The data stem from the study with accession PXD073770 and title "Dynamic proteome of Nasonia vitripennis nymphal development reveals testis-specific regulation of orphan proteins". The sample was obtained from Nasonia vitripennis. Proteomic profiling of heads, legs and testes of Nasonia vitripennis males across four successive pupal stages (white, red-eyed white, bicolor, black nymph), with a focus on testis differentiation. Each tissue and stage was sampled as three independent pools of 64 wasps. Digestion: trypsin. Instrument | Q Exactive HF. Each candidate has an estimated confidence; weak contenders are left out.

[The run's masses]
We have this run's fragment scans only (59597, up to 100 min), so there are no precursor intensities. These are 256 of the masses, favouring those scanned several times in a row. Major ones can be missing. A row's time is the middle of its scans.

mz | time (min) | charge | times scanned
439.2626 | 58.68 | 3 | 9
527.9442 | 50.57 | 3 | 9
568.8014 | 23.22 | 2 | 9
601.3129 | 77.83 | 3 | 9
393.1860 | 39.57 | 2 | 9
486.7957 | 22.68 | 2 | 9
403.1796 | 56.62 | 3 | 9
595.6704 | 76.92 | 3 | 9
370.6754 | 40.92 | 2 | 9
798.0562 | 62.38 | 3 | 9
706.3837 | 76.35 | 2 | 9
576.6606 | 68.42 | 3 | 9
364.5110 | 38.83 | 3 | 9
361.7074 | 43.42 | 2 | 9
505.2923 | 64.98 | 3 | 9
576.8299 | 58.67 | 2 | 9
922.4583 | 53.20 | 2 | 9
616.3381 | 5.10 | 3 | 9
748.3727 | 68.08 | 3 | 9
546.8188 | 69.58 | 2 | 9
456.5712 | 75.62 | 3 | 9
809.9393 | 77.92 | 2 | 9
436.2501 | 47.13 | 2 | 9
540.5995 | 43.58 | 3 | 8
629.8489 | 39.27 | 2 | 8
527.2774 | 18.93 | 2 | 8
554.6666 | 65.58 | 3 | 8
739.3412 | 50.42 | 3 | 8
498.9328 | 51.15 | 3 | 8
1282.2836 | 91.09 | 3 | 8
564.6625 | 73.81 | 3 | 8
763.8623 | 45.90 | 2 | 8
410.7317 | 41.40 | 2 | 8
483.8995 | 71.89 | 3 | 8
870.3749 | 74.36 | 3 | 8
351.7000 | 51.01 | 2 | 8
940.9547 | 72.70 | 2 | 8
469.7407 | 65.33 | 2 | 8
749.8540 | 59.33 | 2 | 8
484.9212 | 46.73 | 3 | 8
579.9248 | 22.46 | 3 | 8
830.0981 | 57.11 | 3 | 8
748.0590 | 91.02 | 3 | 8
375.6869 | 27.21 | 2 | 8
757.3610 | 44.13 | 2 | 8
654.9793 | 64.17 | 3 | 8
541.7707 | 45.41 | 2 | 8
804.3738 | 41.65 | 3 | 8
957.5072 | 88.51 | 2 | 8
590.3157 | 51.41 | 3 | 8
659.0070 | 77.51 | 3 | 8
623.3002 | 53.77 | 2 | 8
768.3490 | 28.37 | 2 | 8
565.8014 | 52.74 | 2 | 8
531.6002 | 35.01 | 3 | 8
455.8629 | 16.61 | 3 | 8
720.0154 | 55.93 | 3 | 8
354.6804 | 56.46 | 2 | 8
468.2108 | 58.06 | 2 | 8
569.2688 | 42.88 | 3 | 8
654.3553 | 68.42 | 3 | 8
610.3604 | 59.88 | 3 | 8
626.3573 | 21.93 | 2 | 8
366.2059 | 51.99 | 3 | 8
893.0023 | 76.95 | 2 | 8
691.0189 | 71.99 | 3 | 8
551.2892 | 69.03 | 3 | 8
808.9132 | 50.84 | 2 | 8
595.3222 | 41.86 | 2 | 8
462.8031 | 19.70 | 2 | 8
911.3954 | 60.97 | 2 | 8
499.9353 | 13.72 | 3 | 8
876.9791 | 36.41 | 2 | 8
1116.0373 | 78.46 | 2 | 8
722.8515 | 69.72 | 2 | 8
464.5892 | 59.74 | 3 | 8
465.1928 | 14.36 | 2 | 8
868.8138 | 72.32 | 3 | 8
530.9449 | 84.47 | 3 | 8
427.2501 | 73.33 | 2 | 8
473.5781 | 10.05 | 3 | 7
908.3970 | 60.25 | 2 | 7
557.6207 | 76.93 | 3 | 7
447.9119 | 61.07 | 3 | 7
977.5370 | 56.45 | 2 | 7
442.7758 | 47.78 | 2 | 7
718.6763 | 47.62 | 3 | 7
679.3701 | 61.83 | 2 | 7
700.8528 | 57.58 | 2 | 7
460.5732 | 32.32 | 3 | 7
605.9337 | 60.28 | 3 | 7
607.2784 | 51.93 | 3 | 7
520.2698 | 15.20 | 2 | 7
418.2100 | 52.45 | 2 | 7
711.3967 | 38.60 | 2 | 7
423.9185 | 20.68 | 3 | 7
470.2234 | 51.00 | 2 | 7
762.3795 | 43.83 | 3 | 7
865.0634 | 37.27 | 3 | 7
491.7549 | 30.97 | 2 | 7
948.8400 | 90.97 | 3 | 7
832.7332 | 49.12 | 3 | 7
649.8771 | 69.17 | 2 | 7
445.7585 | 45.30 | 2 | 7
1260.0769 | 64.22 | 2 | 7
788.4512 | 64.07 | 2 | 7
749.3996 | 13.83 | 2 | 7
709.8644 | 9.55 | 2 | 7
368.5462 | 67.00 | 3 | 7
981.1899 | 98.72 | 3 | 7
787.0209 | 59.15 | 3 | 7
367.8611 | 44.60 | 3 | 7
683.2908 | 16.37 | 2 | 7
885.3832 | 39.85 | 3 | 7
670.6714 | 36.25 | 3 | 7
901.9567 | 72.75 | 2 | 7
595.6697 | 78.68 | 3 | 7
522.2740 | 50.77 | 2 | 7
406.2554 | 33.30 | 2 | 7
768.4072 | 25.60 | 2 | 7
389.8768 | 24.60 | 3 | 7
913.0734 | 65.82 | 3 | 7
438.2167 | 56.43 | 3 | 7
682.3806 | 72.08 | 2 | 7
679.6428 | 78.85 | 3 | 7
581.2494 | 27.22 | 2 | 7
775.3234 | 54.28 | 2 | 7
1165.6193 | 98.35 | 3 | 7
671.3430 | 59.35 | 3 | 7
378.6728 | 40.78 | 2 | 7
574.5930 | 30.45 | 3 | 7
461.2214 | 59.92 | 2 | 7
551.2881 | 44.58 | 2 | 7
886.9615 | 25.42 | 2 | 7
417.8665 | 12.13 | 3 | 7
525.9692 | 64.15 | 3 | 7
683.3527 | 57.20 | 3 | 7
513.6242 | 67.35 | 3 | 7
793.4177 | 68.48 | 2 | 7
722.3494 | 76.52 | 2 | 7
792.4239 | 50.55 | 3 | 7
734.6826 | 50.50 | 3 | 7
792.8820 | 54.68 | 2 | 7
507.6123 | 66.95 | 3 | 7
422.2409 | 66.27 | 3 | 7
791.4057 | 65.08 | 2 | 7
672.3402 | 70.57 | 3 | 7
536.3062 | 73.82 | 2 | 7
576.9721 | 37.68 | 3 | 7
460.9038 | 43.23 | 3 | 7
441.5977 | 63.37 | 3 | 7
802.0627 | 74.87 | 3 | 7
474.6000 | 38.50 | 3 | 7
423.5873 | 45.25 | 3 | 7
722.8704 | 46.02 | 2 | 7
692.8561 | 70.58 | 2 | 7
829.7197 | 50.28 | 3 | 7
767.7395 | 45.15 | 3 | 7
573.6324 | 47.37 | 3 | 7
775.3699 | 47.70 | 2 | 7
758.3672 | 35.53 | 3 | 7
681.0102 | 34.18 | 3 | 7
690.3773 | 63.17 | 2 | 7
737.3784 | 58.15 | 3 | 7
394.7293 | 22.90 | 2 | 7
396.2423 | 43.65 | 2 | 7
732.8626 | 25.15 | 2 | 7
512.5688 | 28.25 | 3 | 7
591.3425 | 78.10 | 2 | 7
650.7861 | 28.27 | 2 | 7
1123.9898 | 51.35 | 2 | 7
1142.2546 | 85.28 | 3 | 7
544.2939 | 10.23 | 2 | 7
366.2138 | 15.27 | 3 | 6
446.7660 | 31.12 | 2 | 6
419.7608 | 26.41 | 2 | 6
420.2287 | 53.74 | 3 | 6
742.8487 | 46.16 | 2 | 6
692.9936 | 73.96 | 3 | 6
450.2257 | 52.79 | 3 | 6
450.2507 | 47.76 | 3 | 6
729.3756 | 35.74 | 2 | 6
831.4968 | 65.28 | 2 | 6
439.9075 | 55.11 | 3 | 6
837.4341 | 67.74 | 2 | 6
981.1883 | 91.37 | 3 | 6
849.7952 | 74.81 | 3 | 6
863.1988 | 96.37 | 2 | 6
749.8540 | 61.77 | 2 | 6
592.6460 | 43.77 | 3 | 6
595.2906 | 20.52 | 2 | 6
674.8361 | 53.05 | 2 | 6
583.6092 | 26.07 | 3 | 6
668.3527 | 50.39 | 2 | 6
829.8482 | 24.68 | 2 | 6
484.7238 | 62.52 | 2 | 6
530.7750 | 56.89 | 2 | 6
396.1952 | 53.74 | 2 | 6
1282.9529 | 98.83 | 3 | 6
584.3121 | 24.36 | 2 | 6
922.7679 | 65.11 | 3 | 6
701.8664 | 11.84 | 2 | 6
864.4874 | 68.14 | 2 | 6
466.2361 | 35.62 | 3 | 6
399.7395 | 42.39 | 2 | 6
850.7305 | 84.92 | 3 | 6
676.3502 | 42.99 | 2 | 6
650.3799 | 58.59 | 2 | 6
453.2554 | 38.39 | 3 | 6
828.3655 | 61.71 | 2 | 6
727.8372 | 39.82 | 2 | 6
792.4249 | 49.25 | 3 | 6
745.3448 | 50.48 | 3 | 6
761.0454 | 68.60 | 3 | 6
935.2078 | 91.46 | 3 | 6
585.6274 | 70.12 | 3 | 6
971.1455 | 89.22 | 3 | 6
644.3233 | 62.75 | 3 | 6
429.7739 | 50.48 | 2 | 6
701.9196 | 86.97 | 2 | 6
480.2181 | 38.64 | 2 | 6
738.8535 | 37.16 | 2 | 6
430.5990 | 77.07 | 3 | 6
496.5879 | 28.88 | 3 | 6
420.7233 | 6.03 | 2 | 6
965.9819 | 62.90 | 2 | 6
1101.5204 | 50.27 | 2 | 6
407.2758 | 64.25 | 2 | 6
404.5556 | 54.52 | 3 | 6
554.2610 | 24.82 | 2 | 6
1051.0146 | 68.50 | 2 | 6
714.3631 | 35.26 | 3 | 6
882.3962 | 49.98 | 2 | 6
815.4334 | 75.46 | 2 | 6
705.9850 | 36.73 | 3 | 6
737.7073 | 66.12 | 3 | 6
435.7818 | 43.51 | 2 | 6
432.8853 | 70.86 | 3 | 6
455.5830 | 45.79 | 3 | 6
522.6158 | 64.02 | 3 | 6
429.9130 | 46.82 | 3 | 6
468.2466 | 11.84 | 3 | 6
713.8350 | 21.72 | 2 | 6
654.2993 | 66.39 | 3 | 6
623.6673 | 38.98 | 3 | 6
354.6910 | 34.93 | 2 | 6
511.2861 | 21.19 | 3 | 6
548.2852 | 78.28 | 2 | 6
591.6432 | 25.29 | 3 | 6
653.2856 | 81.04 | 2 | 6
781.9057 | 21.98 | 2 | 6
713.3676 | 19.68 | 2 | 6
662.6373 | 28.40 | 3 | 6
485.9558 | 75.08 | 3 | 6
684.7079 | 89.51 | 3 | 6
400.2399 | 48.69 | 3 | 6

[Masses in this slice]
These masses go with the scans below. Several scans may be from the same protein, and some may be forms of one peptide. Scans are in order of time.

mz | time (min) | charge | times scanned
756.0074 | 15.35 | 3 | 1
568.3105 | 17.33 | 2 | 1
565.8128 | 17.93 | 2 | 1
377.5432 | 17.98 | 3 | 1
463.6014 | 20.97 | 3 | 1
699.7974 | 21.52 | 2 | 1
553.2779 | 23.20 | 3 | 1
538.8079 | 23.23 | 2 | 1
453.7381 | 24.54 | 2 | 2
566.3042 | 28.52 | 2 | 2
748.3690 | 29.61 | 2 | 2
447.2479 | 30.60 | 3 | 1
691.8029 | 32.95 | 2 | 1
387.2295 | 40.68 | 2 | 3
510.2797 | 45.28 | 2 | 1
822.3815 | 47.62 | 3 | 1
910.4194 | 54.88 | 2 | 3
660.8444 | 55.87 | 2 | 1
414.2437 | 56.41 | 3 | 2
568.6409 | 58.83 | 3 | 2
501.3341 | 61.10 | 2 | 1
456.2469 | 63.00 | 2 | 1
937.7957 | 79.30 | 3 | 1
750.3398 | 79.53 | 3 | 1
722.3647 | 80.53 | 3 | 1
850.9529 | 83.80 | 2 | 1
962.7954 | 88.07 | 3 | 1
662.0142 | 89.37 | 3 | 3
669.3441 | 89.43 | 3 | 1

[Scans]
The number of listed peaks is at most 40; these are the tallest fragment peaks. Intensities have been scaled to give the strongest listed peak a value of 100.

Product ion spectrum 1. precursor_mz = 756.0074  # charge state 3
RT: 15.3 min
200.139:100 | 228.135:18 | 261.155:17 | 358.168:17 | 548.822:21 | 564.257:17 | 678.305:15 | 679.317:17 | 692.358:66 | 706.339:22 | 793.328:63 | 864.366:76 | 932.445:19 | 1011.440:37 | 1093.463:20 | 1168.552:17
Assignments:
y2: 261.155
y5: 564.257
y6: 678.305
y7: 793.328
y8: 864.366
y10: 1093.463
b2: 228.135
y3-H2O: 358.168
y18-NH3++: 1011.440
a2: 200.139
Best match: NIQQTSKDEETQADNTSDNK - 0.90

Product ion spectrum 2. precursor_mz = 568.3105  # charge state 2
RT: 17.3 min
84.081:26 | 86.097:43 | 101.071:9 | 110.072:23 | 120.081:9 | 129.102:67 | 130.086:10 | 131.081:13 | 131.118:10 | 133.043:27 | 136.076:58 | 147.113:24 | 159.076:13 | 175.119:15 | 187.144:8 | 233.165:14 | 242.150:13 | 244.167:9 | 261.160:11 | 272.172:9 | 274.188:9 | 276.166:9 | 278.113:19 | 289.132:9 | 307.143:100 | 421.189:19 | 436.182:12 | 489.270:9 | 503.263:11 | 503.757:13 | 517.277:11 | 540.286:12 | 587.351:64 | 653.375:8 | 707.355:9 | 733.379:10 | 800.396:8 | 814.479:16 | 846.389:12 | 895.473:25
Assignments:
y1: 147.113
y5: 587.351
y7: 814.479
y8++: 489.270
b2: 159.076
b4: 436.182
y1-H2O: 129.102
y1-NH3: 130.086
a2: 131.081
imm. K-NH3: 84.081
imm. L/I: 86.097
imm. Y: 136.076
Best match: GTYNIPNKTK - 0.99

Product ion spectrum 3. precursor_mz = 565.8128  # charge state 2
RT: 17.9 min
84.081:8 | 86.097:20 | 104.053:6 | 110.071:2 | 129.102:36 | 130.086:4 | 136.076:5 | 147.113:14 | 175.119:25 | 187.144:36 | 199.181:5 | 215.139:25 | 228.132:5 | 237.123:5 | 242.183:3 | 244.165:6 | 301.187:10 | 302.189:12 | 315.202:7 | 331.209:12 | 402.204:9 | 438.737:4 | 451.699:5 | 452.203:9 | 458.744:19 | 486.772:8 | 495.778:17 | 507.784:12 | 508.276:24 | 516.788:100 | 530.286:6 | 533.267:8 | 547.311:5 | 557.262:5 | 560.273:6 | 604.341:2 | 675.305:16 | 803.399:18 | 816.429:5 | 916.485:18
Assignments:
y1: 175.119
y3: 331.209
y5: 560.273
y6: 675.305
y7: 803.399
y7++: 402.204
y8: 916.485
y8++: 458.744
b2: 215.139
a2: 187.144
imm. K-NH3: 84.081
imm. L/I: 86.097
Best match: TIIKDNDGVR - 0.99

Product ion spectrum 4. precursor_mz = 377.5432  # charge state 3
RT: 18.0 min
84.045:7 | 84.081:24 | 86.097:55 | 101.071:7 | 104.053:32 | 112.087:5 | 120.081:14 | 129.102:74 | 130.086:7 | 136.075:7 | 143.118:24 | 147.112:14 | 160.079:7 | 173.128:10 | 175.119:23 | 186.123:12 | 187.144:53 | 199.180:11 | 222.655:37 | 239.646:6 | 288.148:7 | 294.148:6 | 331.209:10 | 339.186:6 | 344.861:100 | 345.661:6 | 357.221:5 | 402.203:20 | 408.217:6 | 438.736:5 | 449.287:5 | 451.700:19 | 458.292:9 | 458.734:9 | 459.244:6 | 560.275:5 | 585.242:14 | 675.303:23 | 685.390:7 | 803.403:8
The same neutral mass as scan 3, at another charge and at about the same time. The peaks in common include scan 3's y1, y3, y5, y6, y7 and y7++.
Assignments:
y1: 175.119
y3: 331.209
y5: 560.275
y6: 675.303
y7: 803.403
y7++: 402.203
b6: 685.390
a2: 187.144
imm. K-NH3: 84.081
imm. L/I: 86.097
imm. R-NH3: 112.087
Best match: TIIKDNDGVR - 0.99

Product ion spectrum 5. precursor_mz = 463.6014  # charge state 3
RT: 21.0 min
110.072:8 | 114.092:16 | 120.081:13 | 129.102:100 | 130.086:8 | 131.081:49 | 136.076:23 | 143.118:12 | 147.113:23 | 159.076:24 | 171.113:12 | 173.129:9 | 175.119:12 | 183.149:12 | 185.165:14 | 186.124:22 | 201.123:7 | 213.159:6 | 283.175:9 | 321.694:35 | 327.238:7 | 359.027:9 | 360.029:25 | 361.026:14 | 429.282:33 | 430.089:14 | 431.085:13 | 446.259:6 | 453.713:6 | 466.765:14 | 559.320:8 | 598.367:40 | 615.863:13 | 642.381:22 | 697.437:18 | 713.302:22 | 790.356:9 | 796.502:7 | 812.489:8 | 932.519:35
Assignments:
y1: 147.113
y4: 429.282
y9: 932.519
y9++: 466.765
y11++: 559.320
y12++: 615.863
b2: 159.076
y1-H2O: 129.102
y1-NH3: 130.086
y13-H2O++: 642.381
a2: 131.081
internal GKP: 283.175
imm. Y: 136.076
Best match: SALGKPGSYVPGKK - 0.90

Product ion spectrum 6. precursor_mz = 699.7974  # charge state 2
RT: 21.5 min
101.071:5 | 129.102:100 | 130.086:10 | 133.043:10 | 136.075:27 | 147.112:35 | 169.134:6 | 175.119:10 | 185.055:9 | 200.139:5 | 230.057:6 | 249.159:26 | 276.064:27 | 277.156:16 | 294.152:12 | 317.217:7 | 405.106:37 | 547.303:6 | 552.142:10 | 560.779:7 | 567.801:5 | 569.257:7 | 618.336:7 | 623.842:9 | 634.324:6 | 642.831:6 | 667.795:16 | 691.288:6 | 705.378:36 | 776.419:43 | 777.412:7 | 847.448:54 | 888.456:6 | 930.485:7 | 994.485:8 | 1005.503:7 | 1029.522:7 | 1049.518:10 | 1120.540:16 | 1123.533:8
Assignments:
y1: 147.112
y3: 317.217
y5: 547.303
y7: 705.378
y8: 776.419
y9: 847.448
y10: 994.485
y11: 1123.533
b2: 276.064
b3: 405.106
b4: 552.142
y1-H2O: 129.102
y1-NH3: 130.086
y10-CH4SO: 930.485
a1: 133.043
precursor-CH4SO++: 667.795
precursor-NH3++: 691.288
Best match: C(cam)DEM(ox)AASATEAVK - 0.99

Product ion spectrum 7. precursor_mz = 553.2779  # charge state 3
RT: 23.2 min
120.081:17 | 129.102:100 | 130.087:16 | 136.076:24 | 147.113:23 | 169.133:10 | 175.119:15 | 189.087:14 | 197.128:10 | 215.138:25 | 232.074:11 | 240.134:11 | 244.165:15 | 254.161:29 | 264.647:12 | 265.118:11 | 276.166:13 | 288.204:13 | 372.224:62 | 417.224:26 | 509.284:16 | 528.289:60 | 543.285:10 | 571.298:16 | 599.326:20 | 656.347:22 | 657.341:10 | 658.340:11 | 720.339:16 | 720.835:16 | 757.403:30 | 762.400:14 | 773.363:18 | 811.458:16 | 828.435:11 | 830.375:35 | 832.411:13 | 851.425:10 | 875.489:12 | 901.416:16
Assignments:
y1: 147.113
y4: 372.224
y5: 509.284
y6: 656.347
y7: 757.403
y8: 828.435
b2: 254.161
b3: 417.224
b5: 571.298
b7: 773.363
b8: 830.375
b9: 901.416
b14++: 720.835
y1-H2O: 129.102
y1-NH3: 130.087
imm. F: 120.081
imm. Y: 136.076
Best match: RPYPGSDGATFHPGAK - 0.90

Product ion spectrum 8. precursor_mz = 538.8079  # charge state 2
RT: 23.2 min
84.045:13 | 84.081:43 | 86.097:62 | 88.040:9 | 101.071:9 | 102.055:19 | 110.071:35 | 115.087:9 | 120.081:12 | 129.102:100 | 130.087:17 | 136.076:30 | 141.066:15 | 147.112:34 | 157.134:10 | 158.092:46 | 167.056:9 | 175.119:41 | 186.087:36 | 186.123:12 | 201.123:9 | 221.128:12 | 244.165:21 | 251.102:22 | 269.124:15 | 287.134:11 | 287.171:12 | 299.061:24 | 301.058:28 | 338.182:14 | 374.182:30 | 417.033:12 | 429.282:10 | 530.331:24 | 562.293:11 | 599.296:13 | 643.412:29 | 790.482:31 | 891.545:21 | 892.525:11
Assignments:
y1: 147.112
y2: 244.165
y4: 429.282
y5: 530.331
y6: 643.412
y7: 790.482
b2: 186.087
b3: 287.134
y1-H2O: 129.102
y1-NH3: 130.087
b3-H2O: 269.124
a2: 158.092
internal GK: 186.123
internal TGK: 287.171
imm. K-NH3: 84.081
imm. L/I: 86.097
imm. F: 120.081
Best match: NATFLTGKPK - 0.99

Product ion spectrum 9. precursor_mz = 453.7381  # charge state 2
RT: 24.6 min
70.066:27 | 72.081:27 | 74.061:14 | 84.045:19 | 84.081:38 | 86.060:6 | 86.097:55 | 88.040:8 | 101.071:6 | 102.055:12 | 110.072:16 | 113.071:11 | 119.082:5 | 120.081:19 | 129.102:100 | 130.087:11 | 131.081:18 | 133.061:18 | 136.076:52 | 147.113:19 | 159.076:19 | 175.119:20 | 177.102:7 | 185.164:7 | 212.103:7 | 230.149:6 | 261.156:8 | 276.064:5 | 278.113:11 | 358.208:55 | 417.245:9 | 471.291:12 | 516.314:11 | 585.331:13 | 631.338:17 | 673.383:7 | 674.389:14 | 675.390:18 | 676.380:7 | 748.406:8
Against scan 2, this peptide measures about 229.14 Da lighter. Shared peaks include scan 2's b2 and y1. Moved by the same mass: scan 2's y5 to 358.208 (y3 here), y7 to 585.331 (y5 here).
Assignments:
y1: 147.113
y2: 261.156
y3: 358.208
y4: 471.291
y5: 585.331
y6: 748.406
b2: 159.076
y1-H2O: 129.102
y1-NH3: 130.087
a2: 131.081
imm. P: 70.066
imm. T: 74.061
imm. K-NH3: 84.081
imm. L/I: 86.097
imm. Y: 136.076
Best match: GTYNIPNK - 0.99

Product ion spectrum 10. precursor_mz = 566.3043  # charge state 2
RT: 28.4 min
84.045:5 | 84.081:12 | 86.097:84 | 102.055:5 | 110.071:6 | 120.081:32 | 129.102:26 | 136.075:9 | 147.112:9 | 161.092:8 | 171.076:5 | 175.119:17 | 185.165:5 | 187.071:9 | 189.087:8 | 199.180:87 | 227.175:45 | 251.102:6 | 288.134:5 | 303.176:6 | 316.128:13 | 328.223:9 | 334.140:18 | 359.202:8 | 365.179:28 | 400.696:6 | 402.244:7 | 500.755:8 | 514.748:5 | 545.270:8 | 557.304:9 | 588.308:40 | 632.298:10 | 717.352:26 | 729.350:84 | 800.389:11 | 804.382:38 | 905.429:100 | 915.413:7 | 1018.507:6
Assignments:
y1: 175.119
y2: 303.176
y3: 402.244
y5: 588.308
y6: 717.352
y7: 804.382
y8: 905.429
y9: 1018.507
b2: 227.175
b3: 328.223
y9-H2O++: 500.755
a2: 199.180
internal TS-CO: 161.092
internal TS-H2O: 171.076
internal TS: 189.087
imm. E-H2O: 84.045
imm. L/I: 86.097
imm. E: 102.055
Best match: LLTSEGEVQR - 0.99
Likely also present: EGFAPSGEPSR [z=2] - b2 187.071, b3 334.140, y3 359.202, y5 545.270, y6 632.298, y7 729.350, y8 800.389

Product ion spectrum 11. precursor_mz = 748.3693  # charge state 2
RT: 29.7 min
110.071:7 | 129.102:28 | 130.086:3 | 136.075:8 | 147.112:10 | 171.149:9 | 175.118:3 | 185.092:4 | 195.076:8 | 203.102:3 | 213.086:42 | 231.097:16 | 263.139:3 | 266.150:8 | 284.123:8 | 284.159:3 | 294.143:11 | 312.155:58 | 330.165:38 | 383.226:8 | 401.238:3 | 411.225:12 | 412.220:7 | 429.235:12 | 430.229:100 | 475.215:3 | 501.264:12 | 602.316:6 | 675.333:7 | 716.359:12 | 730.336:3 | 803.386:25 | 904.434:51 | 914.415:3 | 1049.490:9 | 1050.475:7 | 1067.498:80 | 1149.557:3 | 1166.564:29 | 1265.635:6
Assignments:
y1: 147.112
y4: 430.229
y5: 501.264
y6: 602.316
y7: 716.359
y8: 803.386
y9: 904.434
y10: 1067.498
y11: 1166.564
y12: 1265.635
b2: 231.097
b3: 330.165
b4: 429.235
y1-H2O: 129.102
y1-NH3: 130.086
y4-H2O: 412.220
y10-NH3: 1050.475
b2-H2O: 213.086
b3-H2O: 312.155
b4-H2O: 411.225
b6-H2O: 675.333
a2: 203.102
a4: 401.238
internal VY: 263.139
internal PGE: 284.123
imm. Y: 136.075
Best match: ETVVYTSNTAPGEK - 0.99

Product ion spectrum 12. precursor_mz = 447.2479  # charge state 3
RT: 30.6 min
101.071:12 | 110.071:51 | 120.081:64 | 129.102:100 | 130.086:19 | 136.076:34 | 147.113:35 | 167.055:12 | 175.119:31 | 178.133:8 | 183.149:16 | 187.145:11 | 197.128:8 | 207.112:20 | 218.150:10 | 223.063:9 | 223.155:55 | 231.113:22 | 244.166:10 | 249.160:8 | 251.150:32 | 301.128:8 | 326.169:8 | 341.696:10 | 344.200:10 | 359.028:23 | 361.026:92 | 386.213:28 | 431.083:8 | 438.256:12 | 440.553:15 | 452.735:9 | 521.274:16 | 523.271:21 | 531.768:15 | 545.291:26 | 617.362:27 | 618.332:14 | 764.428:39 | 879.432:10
Assignments:
y1: 175.119
y3: 386.213
y4: 523.271
y7: 879.432
y9++: 545.291
b2: 251.150
a2: 223.155
internal PLD: 326.169
imm. Q: 101.071
imm. H: 110.071
Best match: HIPLDQLHPNR - 0.99

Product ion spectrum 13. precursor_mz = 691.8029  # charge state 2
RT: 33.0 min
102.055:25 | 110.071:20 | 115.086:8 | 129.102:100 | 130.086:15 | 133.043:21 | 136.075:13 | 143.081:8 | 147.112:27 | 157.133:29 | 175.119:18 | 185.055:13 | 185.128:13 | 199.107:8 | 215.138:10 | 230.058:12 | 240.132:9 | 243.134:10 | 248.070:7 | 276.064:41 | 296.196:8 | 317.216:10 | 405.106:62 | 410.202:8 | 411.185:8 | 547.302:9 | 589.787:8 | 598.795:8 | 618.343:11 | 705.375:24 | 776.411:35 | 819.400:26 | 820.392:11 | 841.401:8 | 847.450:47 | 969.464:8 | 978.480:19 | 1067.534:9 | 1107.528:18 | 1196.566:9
Against scan 6, the neutral mass is about 15.99 Da lighter. The peaks in common include that scan's b2, b3, y1, y3, y5, y7, y8 and y9. Moved by the same mass: scan 6's y10 to 978.480, y11 to 1107.528.
Assignments:
y1: 147.112
y3: 317.216
y5: 547.302
y6: 618.343
y7: 705.375
y8: 776.411
y9: 847.450
y10: 978.480
y11: 1107.528
b2: 276.064
b3: 405.106
y1-H2O: 129.102
y1-NH3: 130.086
a1: 133.043
a2: 248.070
internal AA-CO: 115.086
internal AA: 143.081
imm. E: 102.055
Best match: C(cam)DEMAASATEAVK - 0.99

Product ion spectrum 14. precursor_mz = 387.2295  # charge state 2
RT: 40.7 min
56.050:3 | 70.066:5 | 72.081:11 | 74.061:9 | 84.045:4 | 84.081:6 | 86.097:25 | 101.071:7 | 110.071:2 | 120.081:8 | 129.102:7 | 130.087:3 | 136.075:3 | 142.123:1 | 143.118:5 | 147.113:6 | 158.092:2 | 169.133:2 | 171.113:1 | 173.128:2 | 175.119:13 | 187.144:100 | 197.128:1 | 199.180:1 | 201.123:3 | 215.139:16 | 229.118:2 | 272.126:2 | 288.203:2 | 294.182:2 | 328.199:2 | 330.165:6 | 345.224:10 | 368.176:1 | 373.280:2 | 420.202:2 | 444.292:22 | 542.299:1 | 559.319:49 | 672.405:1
Assignments:
y1: 175.119
y2: 288.203
y3: 345.224
y4: 444.292
y5: 559.319
y6: 672.405
b2: 215.139
b3: 330.165
y1-NH3: 158.092
y3-NH3: 328.199
b2-H2O: 197.128
a1: 74.061
a2: 187.144
internal GL-CO: 143.118
internal GL: 171.113
internal LD-CO: 201.123
internal LD: 229.118
internal DVG: 272.126
imm. V: 72.081
imm. L/I: 86.097
Best match: TLDVGLR - 0.99

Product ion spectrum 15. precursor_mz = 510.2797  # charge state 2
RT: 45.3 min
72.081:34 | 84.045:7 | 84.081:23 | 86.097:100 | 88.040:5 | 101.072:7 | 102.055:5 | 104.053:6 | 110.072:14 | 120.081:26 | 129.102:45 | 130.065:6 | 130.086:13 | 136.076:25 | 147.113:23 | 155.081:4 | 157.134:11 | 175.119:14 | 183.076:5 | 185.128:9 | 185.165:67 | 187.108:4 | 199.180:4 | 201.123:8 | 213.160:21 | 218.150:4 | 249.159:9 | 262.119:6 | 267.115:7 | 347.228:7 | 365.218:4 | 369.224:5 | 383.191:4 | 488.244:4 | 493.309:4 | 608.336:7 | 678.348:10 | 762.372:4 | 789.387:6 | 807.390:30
Assignments:
y1: 147.113
y3: 347.228
y6: 678.348
y7: 807.390
b2: 213.160
y1-H2O: 129.102
y1-NH3: 130.086
y7-H2O: 789.387
a2: 185.165
internal SL: 201.123
imm. V: 72.081
imm. E-H2O: 84.045
imm. K-NH3: 84.081
imm. L/I: 86.097
imm. E: 102.055
imm. M: 104.053
Best match: LVEAMESLK - 0.90

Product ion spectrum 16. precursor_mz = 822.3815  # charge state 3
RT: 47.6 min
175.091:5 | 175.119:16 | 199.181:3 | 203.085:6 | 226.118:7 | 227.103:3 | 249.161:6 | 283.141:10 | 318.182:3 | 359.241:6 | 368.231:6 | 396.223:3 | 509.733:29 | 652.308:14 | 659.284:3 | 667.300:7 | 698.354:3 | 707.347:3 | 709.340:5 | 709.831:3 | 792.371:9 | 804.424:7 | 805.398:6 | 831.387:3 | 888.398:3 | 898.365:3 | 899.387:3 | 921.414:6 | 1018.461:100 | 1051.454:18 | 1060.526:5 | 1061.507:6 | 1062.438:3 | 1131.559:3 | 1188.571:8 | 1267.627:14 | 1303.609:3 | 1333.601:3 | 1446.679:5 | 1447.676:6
Assignments:
y1: 175.119
y3: 359.241
y7: 792.371
y8: 921.414
y9: 1018.461
y9++: 509.733
y10: 1131.559
y11: 1188.571
y13++: 707.347
b2: 203.085
b8: 888.398
b9: 1051.454
b12: 1333.601
b12++: 667.300
b13: 1446.679
a2: 175.091
internal PQ: 226.118
internal PE: 227.103
internal PQG: 283.141
internal PQGI: 396.223
b13 iso1: 1447.676
Best match: AMEGQKQDYPQGIPEC(cam)GTDALR at M+1 - 0.90

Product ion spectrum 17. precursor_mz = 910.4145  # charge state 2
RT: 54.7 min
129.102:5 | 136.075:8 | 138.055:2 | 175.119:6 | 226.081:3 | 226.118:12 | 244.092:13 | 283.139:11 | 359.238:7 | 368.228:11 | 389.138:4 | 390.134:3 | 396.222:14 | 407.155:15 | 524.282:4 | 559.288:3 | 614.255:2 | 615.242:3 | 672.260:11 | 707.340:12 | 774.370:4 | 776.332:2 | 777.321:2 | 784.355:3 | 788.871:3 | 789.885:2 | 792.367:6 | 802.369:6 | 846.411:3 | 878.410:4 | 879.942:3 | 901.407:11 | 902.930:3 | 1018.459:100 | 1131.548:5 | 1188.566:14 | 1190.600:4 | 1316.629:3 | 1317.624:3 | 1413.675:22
Assignments:
y1: 175.119
y3: 359.238
y7: 792.367
y9: 1018.459
y10: 1131.548
y11: 1188.566
y12: 1316.629
y13: 1413.675
y13++: 707.340
y14++: 788.871
b2: 244.092
b3: 407.155
b7: 802.369
b2-H2O: 226.081
b3-NH3: 390.134
b5-H2O: 614.255
b5-NH3: 615.242
b6-NH3: 672.260
b7-H2O: 784.355
precursor-H2O++: 901.407
internal PQ: 226.118
internal PQG: 283.139
internal PQGI: 396.222
imm. Y: 136.075
y12 iso1: 1317.624
Best match: QDYPQGIPEC(cam)GTDALR - 0.99

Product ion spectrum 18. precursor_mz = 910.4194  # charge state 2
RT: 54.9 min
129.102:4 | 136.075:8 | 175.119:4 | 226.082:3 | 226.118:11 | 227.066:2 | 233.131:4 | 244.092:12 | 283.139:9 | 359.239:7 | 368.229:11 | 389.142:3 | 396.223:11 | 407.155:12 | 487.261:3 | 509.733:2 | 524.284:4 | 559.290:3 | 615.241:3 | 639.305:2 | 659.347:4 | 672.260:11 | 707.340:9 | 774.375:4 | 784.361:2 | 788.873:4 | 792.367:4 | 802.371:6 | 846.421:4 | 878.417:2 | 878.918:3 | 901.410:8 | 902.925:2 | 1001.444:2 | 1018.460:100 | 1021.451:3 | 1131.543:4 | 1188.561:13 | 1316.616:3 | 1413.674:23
The same precursor as scan 17 and at about the same time. The peaks in common include that scan's y7, y9, y10, y11, y12, y13, y13++ and y14++.
Assignments:
y1: 175.119
y3: 359.239
y7: 792.367
y9: 1018.460
y9++: 509.733
y10: 1131.543
y11: 1188.561
y12: 1316.616
y13: 1413.674
y13++: 707.340
y14++: 788.873
b2: 244.092
b3: 407.155
b7: 802.371
b2-H2O: 226.082
b2-NH3: 227.066
b3-H2O: 389.142
b5-NH3: 615.241
b6-NH3: 672.260
b7-H2O: 784.361
a7: 774.375
precursor-H2O++: 901.410
internal PQ: 226.118
internal PQG: 283.139
internal PQGI: 396.223
imm. Y: 136.075
Best match: QDYPQGIPEC(cam)GTDALR - 0.99

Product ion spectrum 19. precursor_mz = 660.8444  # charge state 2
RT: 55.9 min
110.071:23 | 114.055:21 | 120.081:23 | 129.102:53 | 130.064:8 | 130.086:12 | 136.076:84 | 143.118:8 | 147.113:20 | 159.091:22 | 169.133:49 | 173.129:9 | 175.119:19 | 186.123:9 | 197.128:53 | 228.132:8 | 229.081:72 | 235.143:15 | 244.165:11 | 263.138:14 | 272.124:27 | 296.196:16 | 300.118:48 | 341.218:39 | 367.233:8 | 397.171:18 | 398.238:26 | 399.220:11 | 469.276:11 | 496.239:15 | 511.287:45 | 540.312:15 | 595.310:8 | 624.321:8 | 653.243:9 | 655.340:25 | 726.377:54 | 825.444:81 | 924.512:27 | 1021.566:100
Assignments:
y1: 147.113
y2: 244.165
y3: 341.218
y4: 398.238
y5: 469.276
y6: 540.312
y7: 655.340
y8: 726.377
y9: 825.444
y10: 924.512
y11: 1021.566
y11++: 511.287
b1: 114.055
b2: 229.081
b3: 300.118
b4: 397.171
b5: 496.239
b6: 595.310
y1-H2O: 129.102
y1-NH3: 130.086
a3: 272.124
internal PV-CO: 169.133
internal PV: 197.128
internal PVV: 296.196
internal APVV: 367.233
Best match: (ac)-ADAPVVADAAGPPK - 0.99

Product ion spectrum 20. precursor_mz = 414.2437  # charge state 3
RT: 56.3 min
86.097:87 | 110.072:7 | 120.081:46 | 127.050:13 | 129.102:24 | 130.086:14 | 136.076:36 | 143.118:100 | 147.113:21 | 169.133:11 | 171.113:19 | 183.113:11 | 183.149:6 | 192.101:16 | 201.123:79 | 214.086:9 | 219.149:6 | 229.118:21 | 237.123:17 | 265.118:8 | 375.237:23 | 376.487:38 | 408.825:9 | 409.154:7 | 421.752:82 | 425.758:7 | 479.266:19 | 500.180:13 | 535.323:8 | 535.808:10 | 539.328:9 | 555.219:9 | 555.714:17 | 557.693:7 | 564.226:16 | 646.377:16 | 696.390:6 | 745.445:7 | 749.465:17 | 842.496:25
Assignments:
y1: 147.113
y5: 646.377
y6: 745.445
y7: 842.496
y7++: 421.752
y8++: 479.266
y9++: 535.808
b2: 171.113
y1-H2O: 129.102
y1-NH3: 130.086
a2: 143.118
internal ID-CO: 201.123
internal ID: 229.118
internal PVKELE: 696.390
imm. L/I: 86.097
Best match: GLIDPVKELEK - 0.99

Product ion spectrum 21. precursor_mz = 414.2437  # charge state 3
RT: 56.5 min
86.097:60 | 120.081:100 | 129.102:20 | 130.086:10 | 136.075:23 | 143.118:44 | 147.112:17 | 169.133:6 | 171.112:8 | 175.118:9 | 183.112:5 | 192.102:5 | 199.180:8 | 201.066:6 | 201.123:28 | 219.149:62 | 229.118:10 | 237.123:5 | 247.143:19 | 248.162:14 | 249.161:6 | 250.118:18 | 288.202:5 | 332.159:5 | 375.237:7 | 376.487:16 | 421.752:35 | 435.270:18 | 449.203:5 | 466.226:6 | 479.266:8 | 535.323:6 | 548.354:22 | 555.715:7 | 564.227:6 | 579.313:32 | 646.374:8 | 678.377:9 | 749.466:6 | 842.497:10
Same precursor as scan 20 and at about the same time. Shared peaks include that scan's b2, y1, y5, y7, y7++ and y8++.
Assignments:
y1: 147.112
y5: 646.374
y7: 842.497
y7++: 421.752
y8++: 479.266
b2: 171.112
y1-H2O: 129.102
y1-NH3: 130.086
a2: 143.118
imm. L/I: 86.097
Best match: GLIDPVKELEK - 0.99

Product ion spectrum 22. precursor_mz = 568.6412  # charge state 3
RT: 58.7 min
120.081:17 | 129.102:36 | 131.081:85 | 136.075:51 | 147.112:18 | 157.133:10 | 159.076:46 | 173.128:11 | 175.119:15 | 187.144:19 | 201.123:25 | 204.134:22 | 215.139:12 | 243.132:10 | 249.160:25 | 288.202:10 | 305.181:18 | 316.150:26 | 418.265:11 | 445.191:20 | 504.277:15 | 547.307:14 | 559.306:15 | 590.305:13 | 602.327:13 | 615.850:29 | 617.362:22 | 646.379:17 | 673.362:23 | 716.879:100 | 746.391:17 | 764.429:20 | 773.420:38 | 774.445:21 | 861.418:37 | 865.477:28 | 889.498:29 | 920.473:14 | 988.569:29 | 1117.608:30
Assignments:
y1: 147.112
y2: 204.134
y3: 305.181
y4: 418.265
y5: 547.307
y6: 646.379
y8: 889.498
y9: 988.569
y10: 1117.608
y10++: 559.306
y11++: 615.850
y12++: 673.362
y13++: 716.879
y14++: 773.420
b2: 159.076
y1-H2O: 129.102
y4-NH3++: 201.123
a2: 131.081
internal LT-CO: 187.144
internal LT: 215.139
internal IE: 243.132
internal ISD: 316.150
internal SDIE: 445.191
Best match: SAISDIEVDKVELTGK - 0.99

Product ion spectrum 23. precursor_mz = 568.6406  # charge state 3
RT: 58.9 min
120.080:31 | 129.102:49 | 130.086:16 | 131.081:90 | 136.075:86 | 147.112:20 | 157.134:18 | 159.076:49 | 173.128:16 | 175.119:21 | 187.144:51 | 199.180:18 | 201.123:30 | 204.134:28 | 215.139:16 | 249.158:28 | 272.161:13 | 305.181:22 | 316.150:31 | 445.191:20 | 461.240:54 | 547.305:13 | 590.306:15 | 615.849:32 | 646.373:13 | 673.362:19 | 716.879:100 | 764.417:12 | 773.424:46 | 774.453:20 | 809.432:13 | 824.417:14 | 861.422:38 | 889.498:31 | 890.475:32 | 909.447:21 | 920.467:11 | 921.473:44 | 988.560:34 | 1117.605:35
Same precursor as scan 22 and at about the same time. Recurring here: that scan's y6, y8, y9, y10, y11++, y12++, y13++ and y14++.
Assignments:
y1: 147.112
y2: 204.134
y3: 305.181
y5: 547.305
y6: 646.373
y8: 889.498
y9: 988.560
y10: 1117.605
y11++: 615.849
y12++: 673.362
y13++: 716.879
y14++: 773.424
b2: 159.076
b3: 272.161
y1-H2O: 129.102
y1-NH3: 130.086
y4-NH3++: 201.123
y14-H2O++: 764.417
a2: 131.081
internal LT-CO: 187.144
internal LT: 215.139
internal ISD: 316.150
internal SDIE: 445.191
Best match: SAISDIEVDKVELTGK - 0.99

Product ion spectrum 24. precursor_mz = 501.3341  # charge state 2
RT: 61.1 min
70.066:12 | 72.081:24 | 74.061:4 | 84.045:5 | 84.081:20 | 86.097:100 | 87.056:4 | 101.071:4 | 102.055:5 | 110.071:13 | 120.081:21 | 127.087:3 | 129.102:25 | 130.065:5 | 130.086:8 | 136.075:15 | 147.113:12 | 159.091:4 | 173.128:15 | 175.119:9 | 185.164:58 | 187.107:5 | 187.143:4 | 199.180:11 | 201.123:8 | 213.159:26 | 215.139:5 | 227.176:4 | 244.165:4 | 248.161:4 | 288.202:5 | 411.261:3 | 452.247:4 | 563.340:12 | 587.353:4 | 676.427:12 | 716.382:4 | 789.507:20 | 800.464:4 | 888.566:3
Assignments:
y1: 147.113
y2: 248.161
y5: 563.340
y6: 676.427
y7: 789.507
b2: 213.159
y1-H2O: 129.102
y1-NH3: 130.086
a2: 185.164
internal IT-CO: 187.143
internal II-CO: 199.180
internal IT: 215.139
internal II: 227.176
imm. V: 72.081
imm. T: 74.061
imm. K-NH3: 84.081
imm. L/I: 86.097
Best match: IVIITTLTK - 0.99

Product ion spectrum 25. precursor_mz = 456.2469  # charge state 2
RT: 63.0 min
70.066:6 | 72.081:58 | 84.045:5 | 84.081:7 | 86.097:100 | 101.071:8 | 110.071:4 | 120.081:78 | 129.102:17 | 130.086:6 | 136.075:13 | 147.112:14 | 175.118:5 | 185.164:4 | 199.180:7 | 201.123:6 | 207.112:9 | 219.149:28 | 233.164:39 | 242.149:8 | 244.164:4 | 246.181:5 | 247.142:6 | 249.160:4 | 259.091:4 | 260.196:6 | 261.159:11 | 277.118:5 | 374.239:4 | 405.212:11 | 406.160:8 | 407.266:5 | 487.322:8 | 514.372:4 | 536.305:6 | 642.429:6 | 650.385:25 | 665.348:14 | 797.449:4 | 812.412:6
Assignments:
y1: 147.112
y2: 260.196
y3: 407.266
y4: 536.305
y5: 665.348
y6: 812.412
b2: 247.142
y1-H2O: 129.102
y1-NH3: 130.086
a2: 219.149
internal EE: 259.091
internal FE: 277.118
internal FEE: 406.160
imm. V: 72.081
imm. E-H2O: 84.045
imm. K-NH3: 84.081
imm. L/I: 86.097
imm. F: 120.081
Best match: VFEEFLK - 0.99
Likely also present: LFYLQVK [z=2] - y2 246.181, b2 261.159, y3 374.239, y4 487.322, y5 650.385, y6 797.449

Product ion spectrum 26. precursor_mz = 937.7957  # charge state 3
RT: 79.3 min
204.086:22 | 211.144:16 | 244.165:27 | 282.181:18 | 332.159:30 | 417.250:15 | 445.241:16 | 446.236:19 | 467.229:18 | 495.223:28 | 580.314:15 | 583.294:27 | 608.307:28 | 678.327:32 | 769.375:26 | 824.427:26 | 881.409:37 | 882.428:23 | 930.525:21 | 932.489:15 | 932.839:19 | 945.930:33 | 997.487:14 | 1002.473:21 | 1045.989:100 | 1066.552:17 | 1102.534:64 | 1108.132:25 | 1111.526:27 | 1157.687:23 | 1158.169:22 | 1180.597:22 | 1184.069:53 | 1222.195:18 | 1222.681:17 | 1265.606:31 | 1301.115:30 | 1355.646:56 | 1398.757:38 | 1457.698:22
Assignments:
y16++: 881.409
y17++: 945.930
y18++: 1002.473
y19++: 1045.989
y20++: 1102.534
y21++: 1184.069
y22++: 1265.606
y23++: 1301.115
b2: 211.144
b3: 282.181
b4: 445.241
b5: 608.307
a4: 417.250
a5: 580.314
internal PAY: 332.159
internal PAYY: 495.223
Best match: IPAYYISIEGANIEASDDDRWVSAR - 0.90

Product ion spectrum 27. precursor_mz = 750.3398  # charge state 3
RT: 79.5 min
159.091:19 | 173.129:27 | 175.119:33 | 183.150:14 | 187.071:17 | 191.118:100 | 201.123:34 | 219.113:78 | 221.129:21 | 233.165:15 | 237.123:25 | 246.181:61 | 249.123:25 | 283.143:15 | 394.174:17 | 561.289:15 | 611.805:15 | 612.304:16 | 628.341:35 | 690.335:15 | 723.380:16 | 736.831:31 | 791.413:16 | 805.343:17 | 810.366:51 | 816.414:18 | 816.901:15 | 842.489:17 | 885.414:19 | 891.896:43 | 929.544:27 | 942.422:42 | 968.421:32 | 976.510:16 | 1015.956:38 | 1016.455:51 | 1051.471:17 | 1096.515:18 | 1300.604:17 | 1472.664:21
Assignments:
y2: 246.181
y5: 561.289
y6: 690.335
y8: 968.421
y9: 1096.515
y11: 1300.604
y13: 1472.664
y13++: 736.831
y14++: 810.366
y15++: 891.896
y16++: 942.422
y17++: 1015.956
y18++: 1051.471
b2: 219.113
y7-H2O++: 394.174
a2: 191.118
internal FT-CO: 221.129
internal FT: 249.123
y17++ iso1: 1016.455
Best match: FAFTYFGDGFKYDEAEDVK - 0.99

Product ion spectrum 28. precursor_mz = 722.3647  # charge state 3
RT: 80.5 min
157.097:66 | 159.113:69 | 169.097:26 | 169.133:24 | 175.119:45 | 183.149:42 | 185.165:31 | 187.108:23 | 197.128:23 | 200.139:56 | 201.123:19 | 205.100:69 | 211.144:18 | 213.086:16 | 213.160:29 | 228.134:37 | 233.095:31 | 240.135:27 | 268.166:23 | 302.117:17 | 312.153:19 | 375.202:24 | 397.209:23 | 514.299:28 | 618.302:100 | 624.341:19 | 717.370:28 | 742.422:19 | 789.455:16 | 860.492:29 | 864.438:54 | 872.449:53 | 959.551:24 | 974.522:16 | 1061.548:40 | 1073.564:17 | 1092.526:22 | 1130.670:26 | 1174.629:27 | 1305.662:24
Assignments:
y1: 175.119
y5: 618.302
y6: 717.370
y7: 864.438
y9: 1092.526
b2: 228.134
b3: 375.202
b9: 1073.564
a2: 200.139
Best match: NLFVEIKDNPMFVPVC(cam)SR - 0.90

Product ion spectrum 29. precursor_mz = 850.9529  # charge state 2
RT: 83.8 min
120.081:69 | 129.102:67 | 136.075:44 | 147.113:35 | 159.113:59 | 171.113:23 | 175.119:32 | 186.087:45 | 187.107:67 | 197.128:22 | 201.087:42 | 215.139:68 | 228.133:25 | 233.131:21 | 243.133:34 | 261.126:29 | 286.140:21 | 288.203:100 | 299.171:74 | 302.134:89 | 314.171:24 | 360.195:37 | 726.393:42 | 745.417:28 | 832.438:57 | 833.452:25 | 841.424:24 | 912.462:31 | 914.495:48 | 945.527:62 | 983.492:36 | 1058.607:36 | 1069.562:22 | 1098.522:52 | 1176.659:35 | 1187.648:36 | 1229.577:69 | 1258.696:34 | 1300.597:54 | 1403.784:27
Assignments:
y1: 147.113
y6: 745.417
y7: 832.438
y8: 945.527
y9: 1058.607
y10: 1187.648
y11: 1258.696
b2: 243.133
b3: 314.171
y1-H2O: 129.102
a2: 215.139
Best match: EIAEAEILSELNEIK - 0.99

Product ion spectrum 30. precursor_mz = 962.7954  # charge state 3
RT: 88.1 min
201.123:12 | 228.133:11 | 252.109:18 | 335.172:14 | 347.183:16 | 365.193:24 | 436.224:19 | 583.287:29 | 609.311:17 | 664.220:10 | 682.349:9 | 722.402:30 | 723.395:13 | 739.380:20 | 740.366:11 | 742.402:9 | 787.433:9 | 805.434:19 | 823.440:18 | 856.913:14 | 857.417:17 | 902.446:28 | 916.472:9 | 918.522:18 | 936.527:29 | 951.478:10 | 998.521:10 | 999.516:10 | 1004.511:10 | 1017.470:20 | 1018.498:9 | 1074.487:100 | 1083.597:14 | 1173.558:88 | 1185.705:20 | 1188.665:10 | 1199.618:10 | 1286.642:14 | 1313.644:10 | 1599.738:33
Assignments:
y3: 335.172
y4: 436.224
y5: 583.287
y6: 682.349
y7: 739.380
y8: 902.446
y9: 1017.470
y10: 1074.487
y11: 1173.558
y12: 1286.642
b2: 252.109
b3: 365.193
b5: 609.311
b6: 722.402
b7: 823.440
b8: 936.527
b9: 1083.597
b11: 1313.644
b14: 1599.738
b15++: 856.913
b3-H2O: 347.183
b7-H2O: 805.434
b8-H2O: 918.522
internal NL: 228.133
b15++ iso1: 857.417
Best match: HNLPFITIFDDDGNIVGDYGVFTGMK at M+1 - 0.95

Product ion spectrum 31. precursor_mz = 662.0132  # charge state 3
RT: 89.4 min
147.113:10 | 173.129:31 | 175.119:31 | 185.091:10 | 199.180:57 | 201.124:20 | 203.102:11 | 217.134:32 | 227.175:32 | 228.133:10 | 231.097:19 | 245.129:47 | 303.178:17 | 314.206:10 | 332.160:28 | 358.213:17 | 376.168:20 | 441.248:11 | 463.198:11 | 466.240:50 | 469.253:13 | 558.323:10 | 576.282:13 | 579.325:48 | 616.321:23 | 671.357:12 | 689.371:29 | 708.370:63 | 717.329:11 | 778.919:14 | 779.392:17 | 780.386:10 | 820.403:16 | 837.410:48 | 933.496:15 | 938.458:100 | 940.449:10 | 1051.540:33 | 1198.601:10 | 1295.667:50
Assignments:
y1: 175.119
y2: 303.178
y3: 466.240
y4: 579.325
y5: 708.370
y6: 837.410
y7: 938.458
y8: 1051.540
y9: 1198.601
y10: 1295.667
b2: 227.175
b3: 314.206
b5: 558.323
b6: 689.371
b8: 933.496
b6-H2O: 671.357
a2: 199.180
internal LS-CO: 173.129
internal SP: 185.091
internal LS: 201.124
internal TE-CO: 203.102
internal PF-CO: 217.134
internal TE: 231.097
internal PF: 245.129
internal SPF: 332.160
internal PFI: 358.213
internal PFM: 376.168
internal SPFM: 463.198
Best match: LLSPFMPFITEELYQR - 0.99

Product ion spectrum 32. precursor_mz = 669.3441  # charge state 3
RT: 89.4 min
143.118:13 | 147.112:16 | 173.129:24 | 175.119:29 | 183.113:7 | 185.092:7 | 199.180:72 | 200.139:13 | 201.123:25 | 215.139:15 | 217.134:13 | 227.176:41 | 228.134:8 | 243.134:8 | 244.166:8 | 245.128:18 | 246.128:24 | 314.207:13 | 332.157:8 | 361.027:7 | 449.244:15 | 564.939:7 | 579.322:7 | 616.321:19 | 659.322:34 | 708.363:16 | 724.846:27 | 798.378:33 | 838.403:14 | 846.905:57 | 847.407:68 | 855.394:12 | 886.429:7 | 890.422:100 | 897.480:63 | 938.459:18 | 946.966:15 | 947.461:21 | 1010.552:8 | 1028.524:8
Compared with scan 31, this peptide measures about 21.99 Da heavier. The peaks in common include that scan's b2, b3, y1, y4 and y5.
Assignments:
y1: 175.119
y4: 579.322
y5: 708.363
y10++: 659.322
y11++: 724.846
y12++: 798.378
y13++: 846.905
y13+++: 564.939
y14++: 890.422
y15++: 946.966
b2: 227.176
b3: 314.207
y13-NH3++: 838.403
y15-NH3++: 938.459
a2: 199.180
internal LS-CO: 173.129
internal LS-H2O: 183.113
internal SP: 185.092
internal LS: 201.123
internal IT: 215.139
internal PF-CO: 217.134
internal EL: 243.134
internal PF: 245.128
internal SPF: 332.157
y13++ iso1: 847.407
y15++ iso1: 947.461
Best match: LLSPFMPFITEELYQR with a sodium ion in place of a proton (+21.982 Da) (unlocalised) - 0.90

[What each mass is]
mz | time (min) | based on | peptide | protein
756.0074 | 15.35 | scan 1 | NIQQTSKDEETQADNTSDNK | Methyltransferase domain-containing protein (A0A7M7QCV2)
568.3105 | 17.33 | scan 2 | GTYNIPNKTK | Valine--tRNA ligase (A0A7M7J4I0)
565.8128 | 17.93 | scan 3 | TIIKDNDGVR | Methyltransferase domain-containing protein (A0A7M7QCV2)
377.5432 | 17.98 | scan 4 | TIIKDNDGVR | Methyltransferase domain-containing protein (A0A7M7QCV2)
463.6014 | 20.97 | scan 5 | SALGKPGSYVPGKK | Methyltransferase domain-containing protein (A0A7M7QCV2)
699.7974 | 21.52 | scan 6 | C(cam)DEM(ox)AASATEAVK | Valine--tRNA ligase (A0A7M7J4I0)
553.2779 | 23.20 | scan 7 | RPYPGSDGATFHPGAK | Methyltransferase domain-containing protein (A0A7M7QCV2)
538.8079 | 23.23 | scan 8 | NATFLTGKPK | Methyltransferase domain-containing protein (A0A7M7QCV2)
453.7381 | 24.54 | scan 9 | GTYNIPNK | Valine--tRNA ligase (A0A7M7J4I0)
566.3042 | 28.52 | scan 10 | LLTSEGEVQR | Valine--tRNA ligase (A0A7M7J4I0)
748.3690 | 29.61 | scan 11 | ETVVYTSNTAPGEK | Valine--tRNA ligase (A0A7M7J4I0)
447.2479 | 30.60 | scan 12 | HIPLDQLHPNR | Methyltransferase domain-containing protein (A0A7M7QCV2)
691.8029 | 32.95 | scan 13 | C(cam)DEMAASATEAVK | Valine--tRNA ligase (A0A7M7J4I0)
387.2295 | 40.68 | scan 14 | TLDVGLR | Valine--tRNA ligase (A0A7M7J4I0)
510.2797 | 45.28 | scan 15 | LVEAMESLK | Valine--tRNA ligase (A0A7M7J4I0)
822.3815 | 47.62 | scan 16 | AMEGQKQDYPQGIPEC(cam)GTDALR at M+1 | Valine--tRNA ligase (A0A7M7J4I0)
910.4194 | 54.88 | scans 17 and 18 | QDYPQGIPEC(cam)GTDALR | Valine--tRNA ligase (A0A7M7J4I0)
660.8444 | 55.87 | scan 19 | (ac)-ADAPVVADAAGPPK | Valine--tRNA ligase (A0A7M7J4I0)
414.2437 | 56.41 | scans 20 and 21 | GLIDPVKELEK | Valine--tRNA ligase (A0A7M7J4I0)
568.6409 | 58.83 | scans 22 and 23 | SAISDIEVDKVELTGK | Valine--tRNA ligase (A0A7M7J4I0)
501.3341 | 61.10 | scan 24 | IVIITTLTK | Methyltransferase domain-containing protein (A0A7M7QCV2)
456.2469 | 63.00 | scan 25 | VFEEFLK | Methyltransferase domain-containing protein (A0A7M7QCV2)
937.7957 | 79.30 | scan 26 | IPAYYISIEGANIEASDDDRWVSAR | Valine--tRNA ligase (A0A7M7J4I0)
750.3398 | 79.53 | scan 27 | FAFTYFGDGFKYDEAEDVK | Valine--tRNA ligase (A0A7M7J4I0)
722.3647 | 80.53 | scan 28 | NLFVEIKDNPMFVPVC(cam)SR | Valine--tRNA ligase (A0A7M7J4I0)
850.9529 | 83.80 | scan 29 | EIAEAEILSELNEIK | Methyltransferase domain-containing protein (A0A7M7QCV2)
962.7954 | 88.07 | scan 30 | HNLPFITIFDDDGNIVGDYGVFTGMK at M+1 | Valine--tRNA ligase (A0A7M7J4I0)
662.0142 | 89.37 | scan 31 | LLSPFMPFITEELYQR | Valine--tRNA ligase (A0A7M7J4I0)
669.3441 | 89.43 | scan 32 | LLSPFMPFITEELYQR, carrying a sodium ion in place of a proton (+21.982 Da) at an undetermined site | Valine--tRNA ligase (A0A7M7J4I0)

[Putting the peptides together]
- Scans 1, 3, 4, 5, 7, 8, 12, 24, 25 and 29: 9 peptides of Methyltransferase domain-containing protein (A0A7M7QCV2). These scans cover residues 382-392, 401-420, 453-459, 569-578, 662-686, 730-738, 840-853 and 870-885 of its 1616 residues.
- Scans 2, 6, 9, 10, 11, 13, 14, 15, 16, 17, 18, 19, 20, 21, 22, 23, 26, 27, 28, 30, 31 and 32: 17 peptides of Valine--tRNA ligase (A0A7M7J4I0). These scans cover residues 2-15, 64-77, 270-285, 392-417, 433-450, 467-479, 516-540, 684-705, 741-759, 953-975, 1023-1032, 1089-1099 and 1139-1157 of its 1159 residues.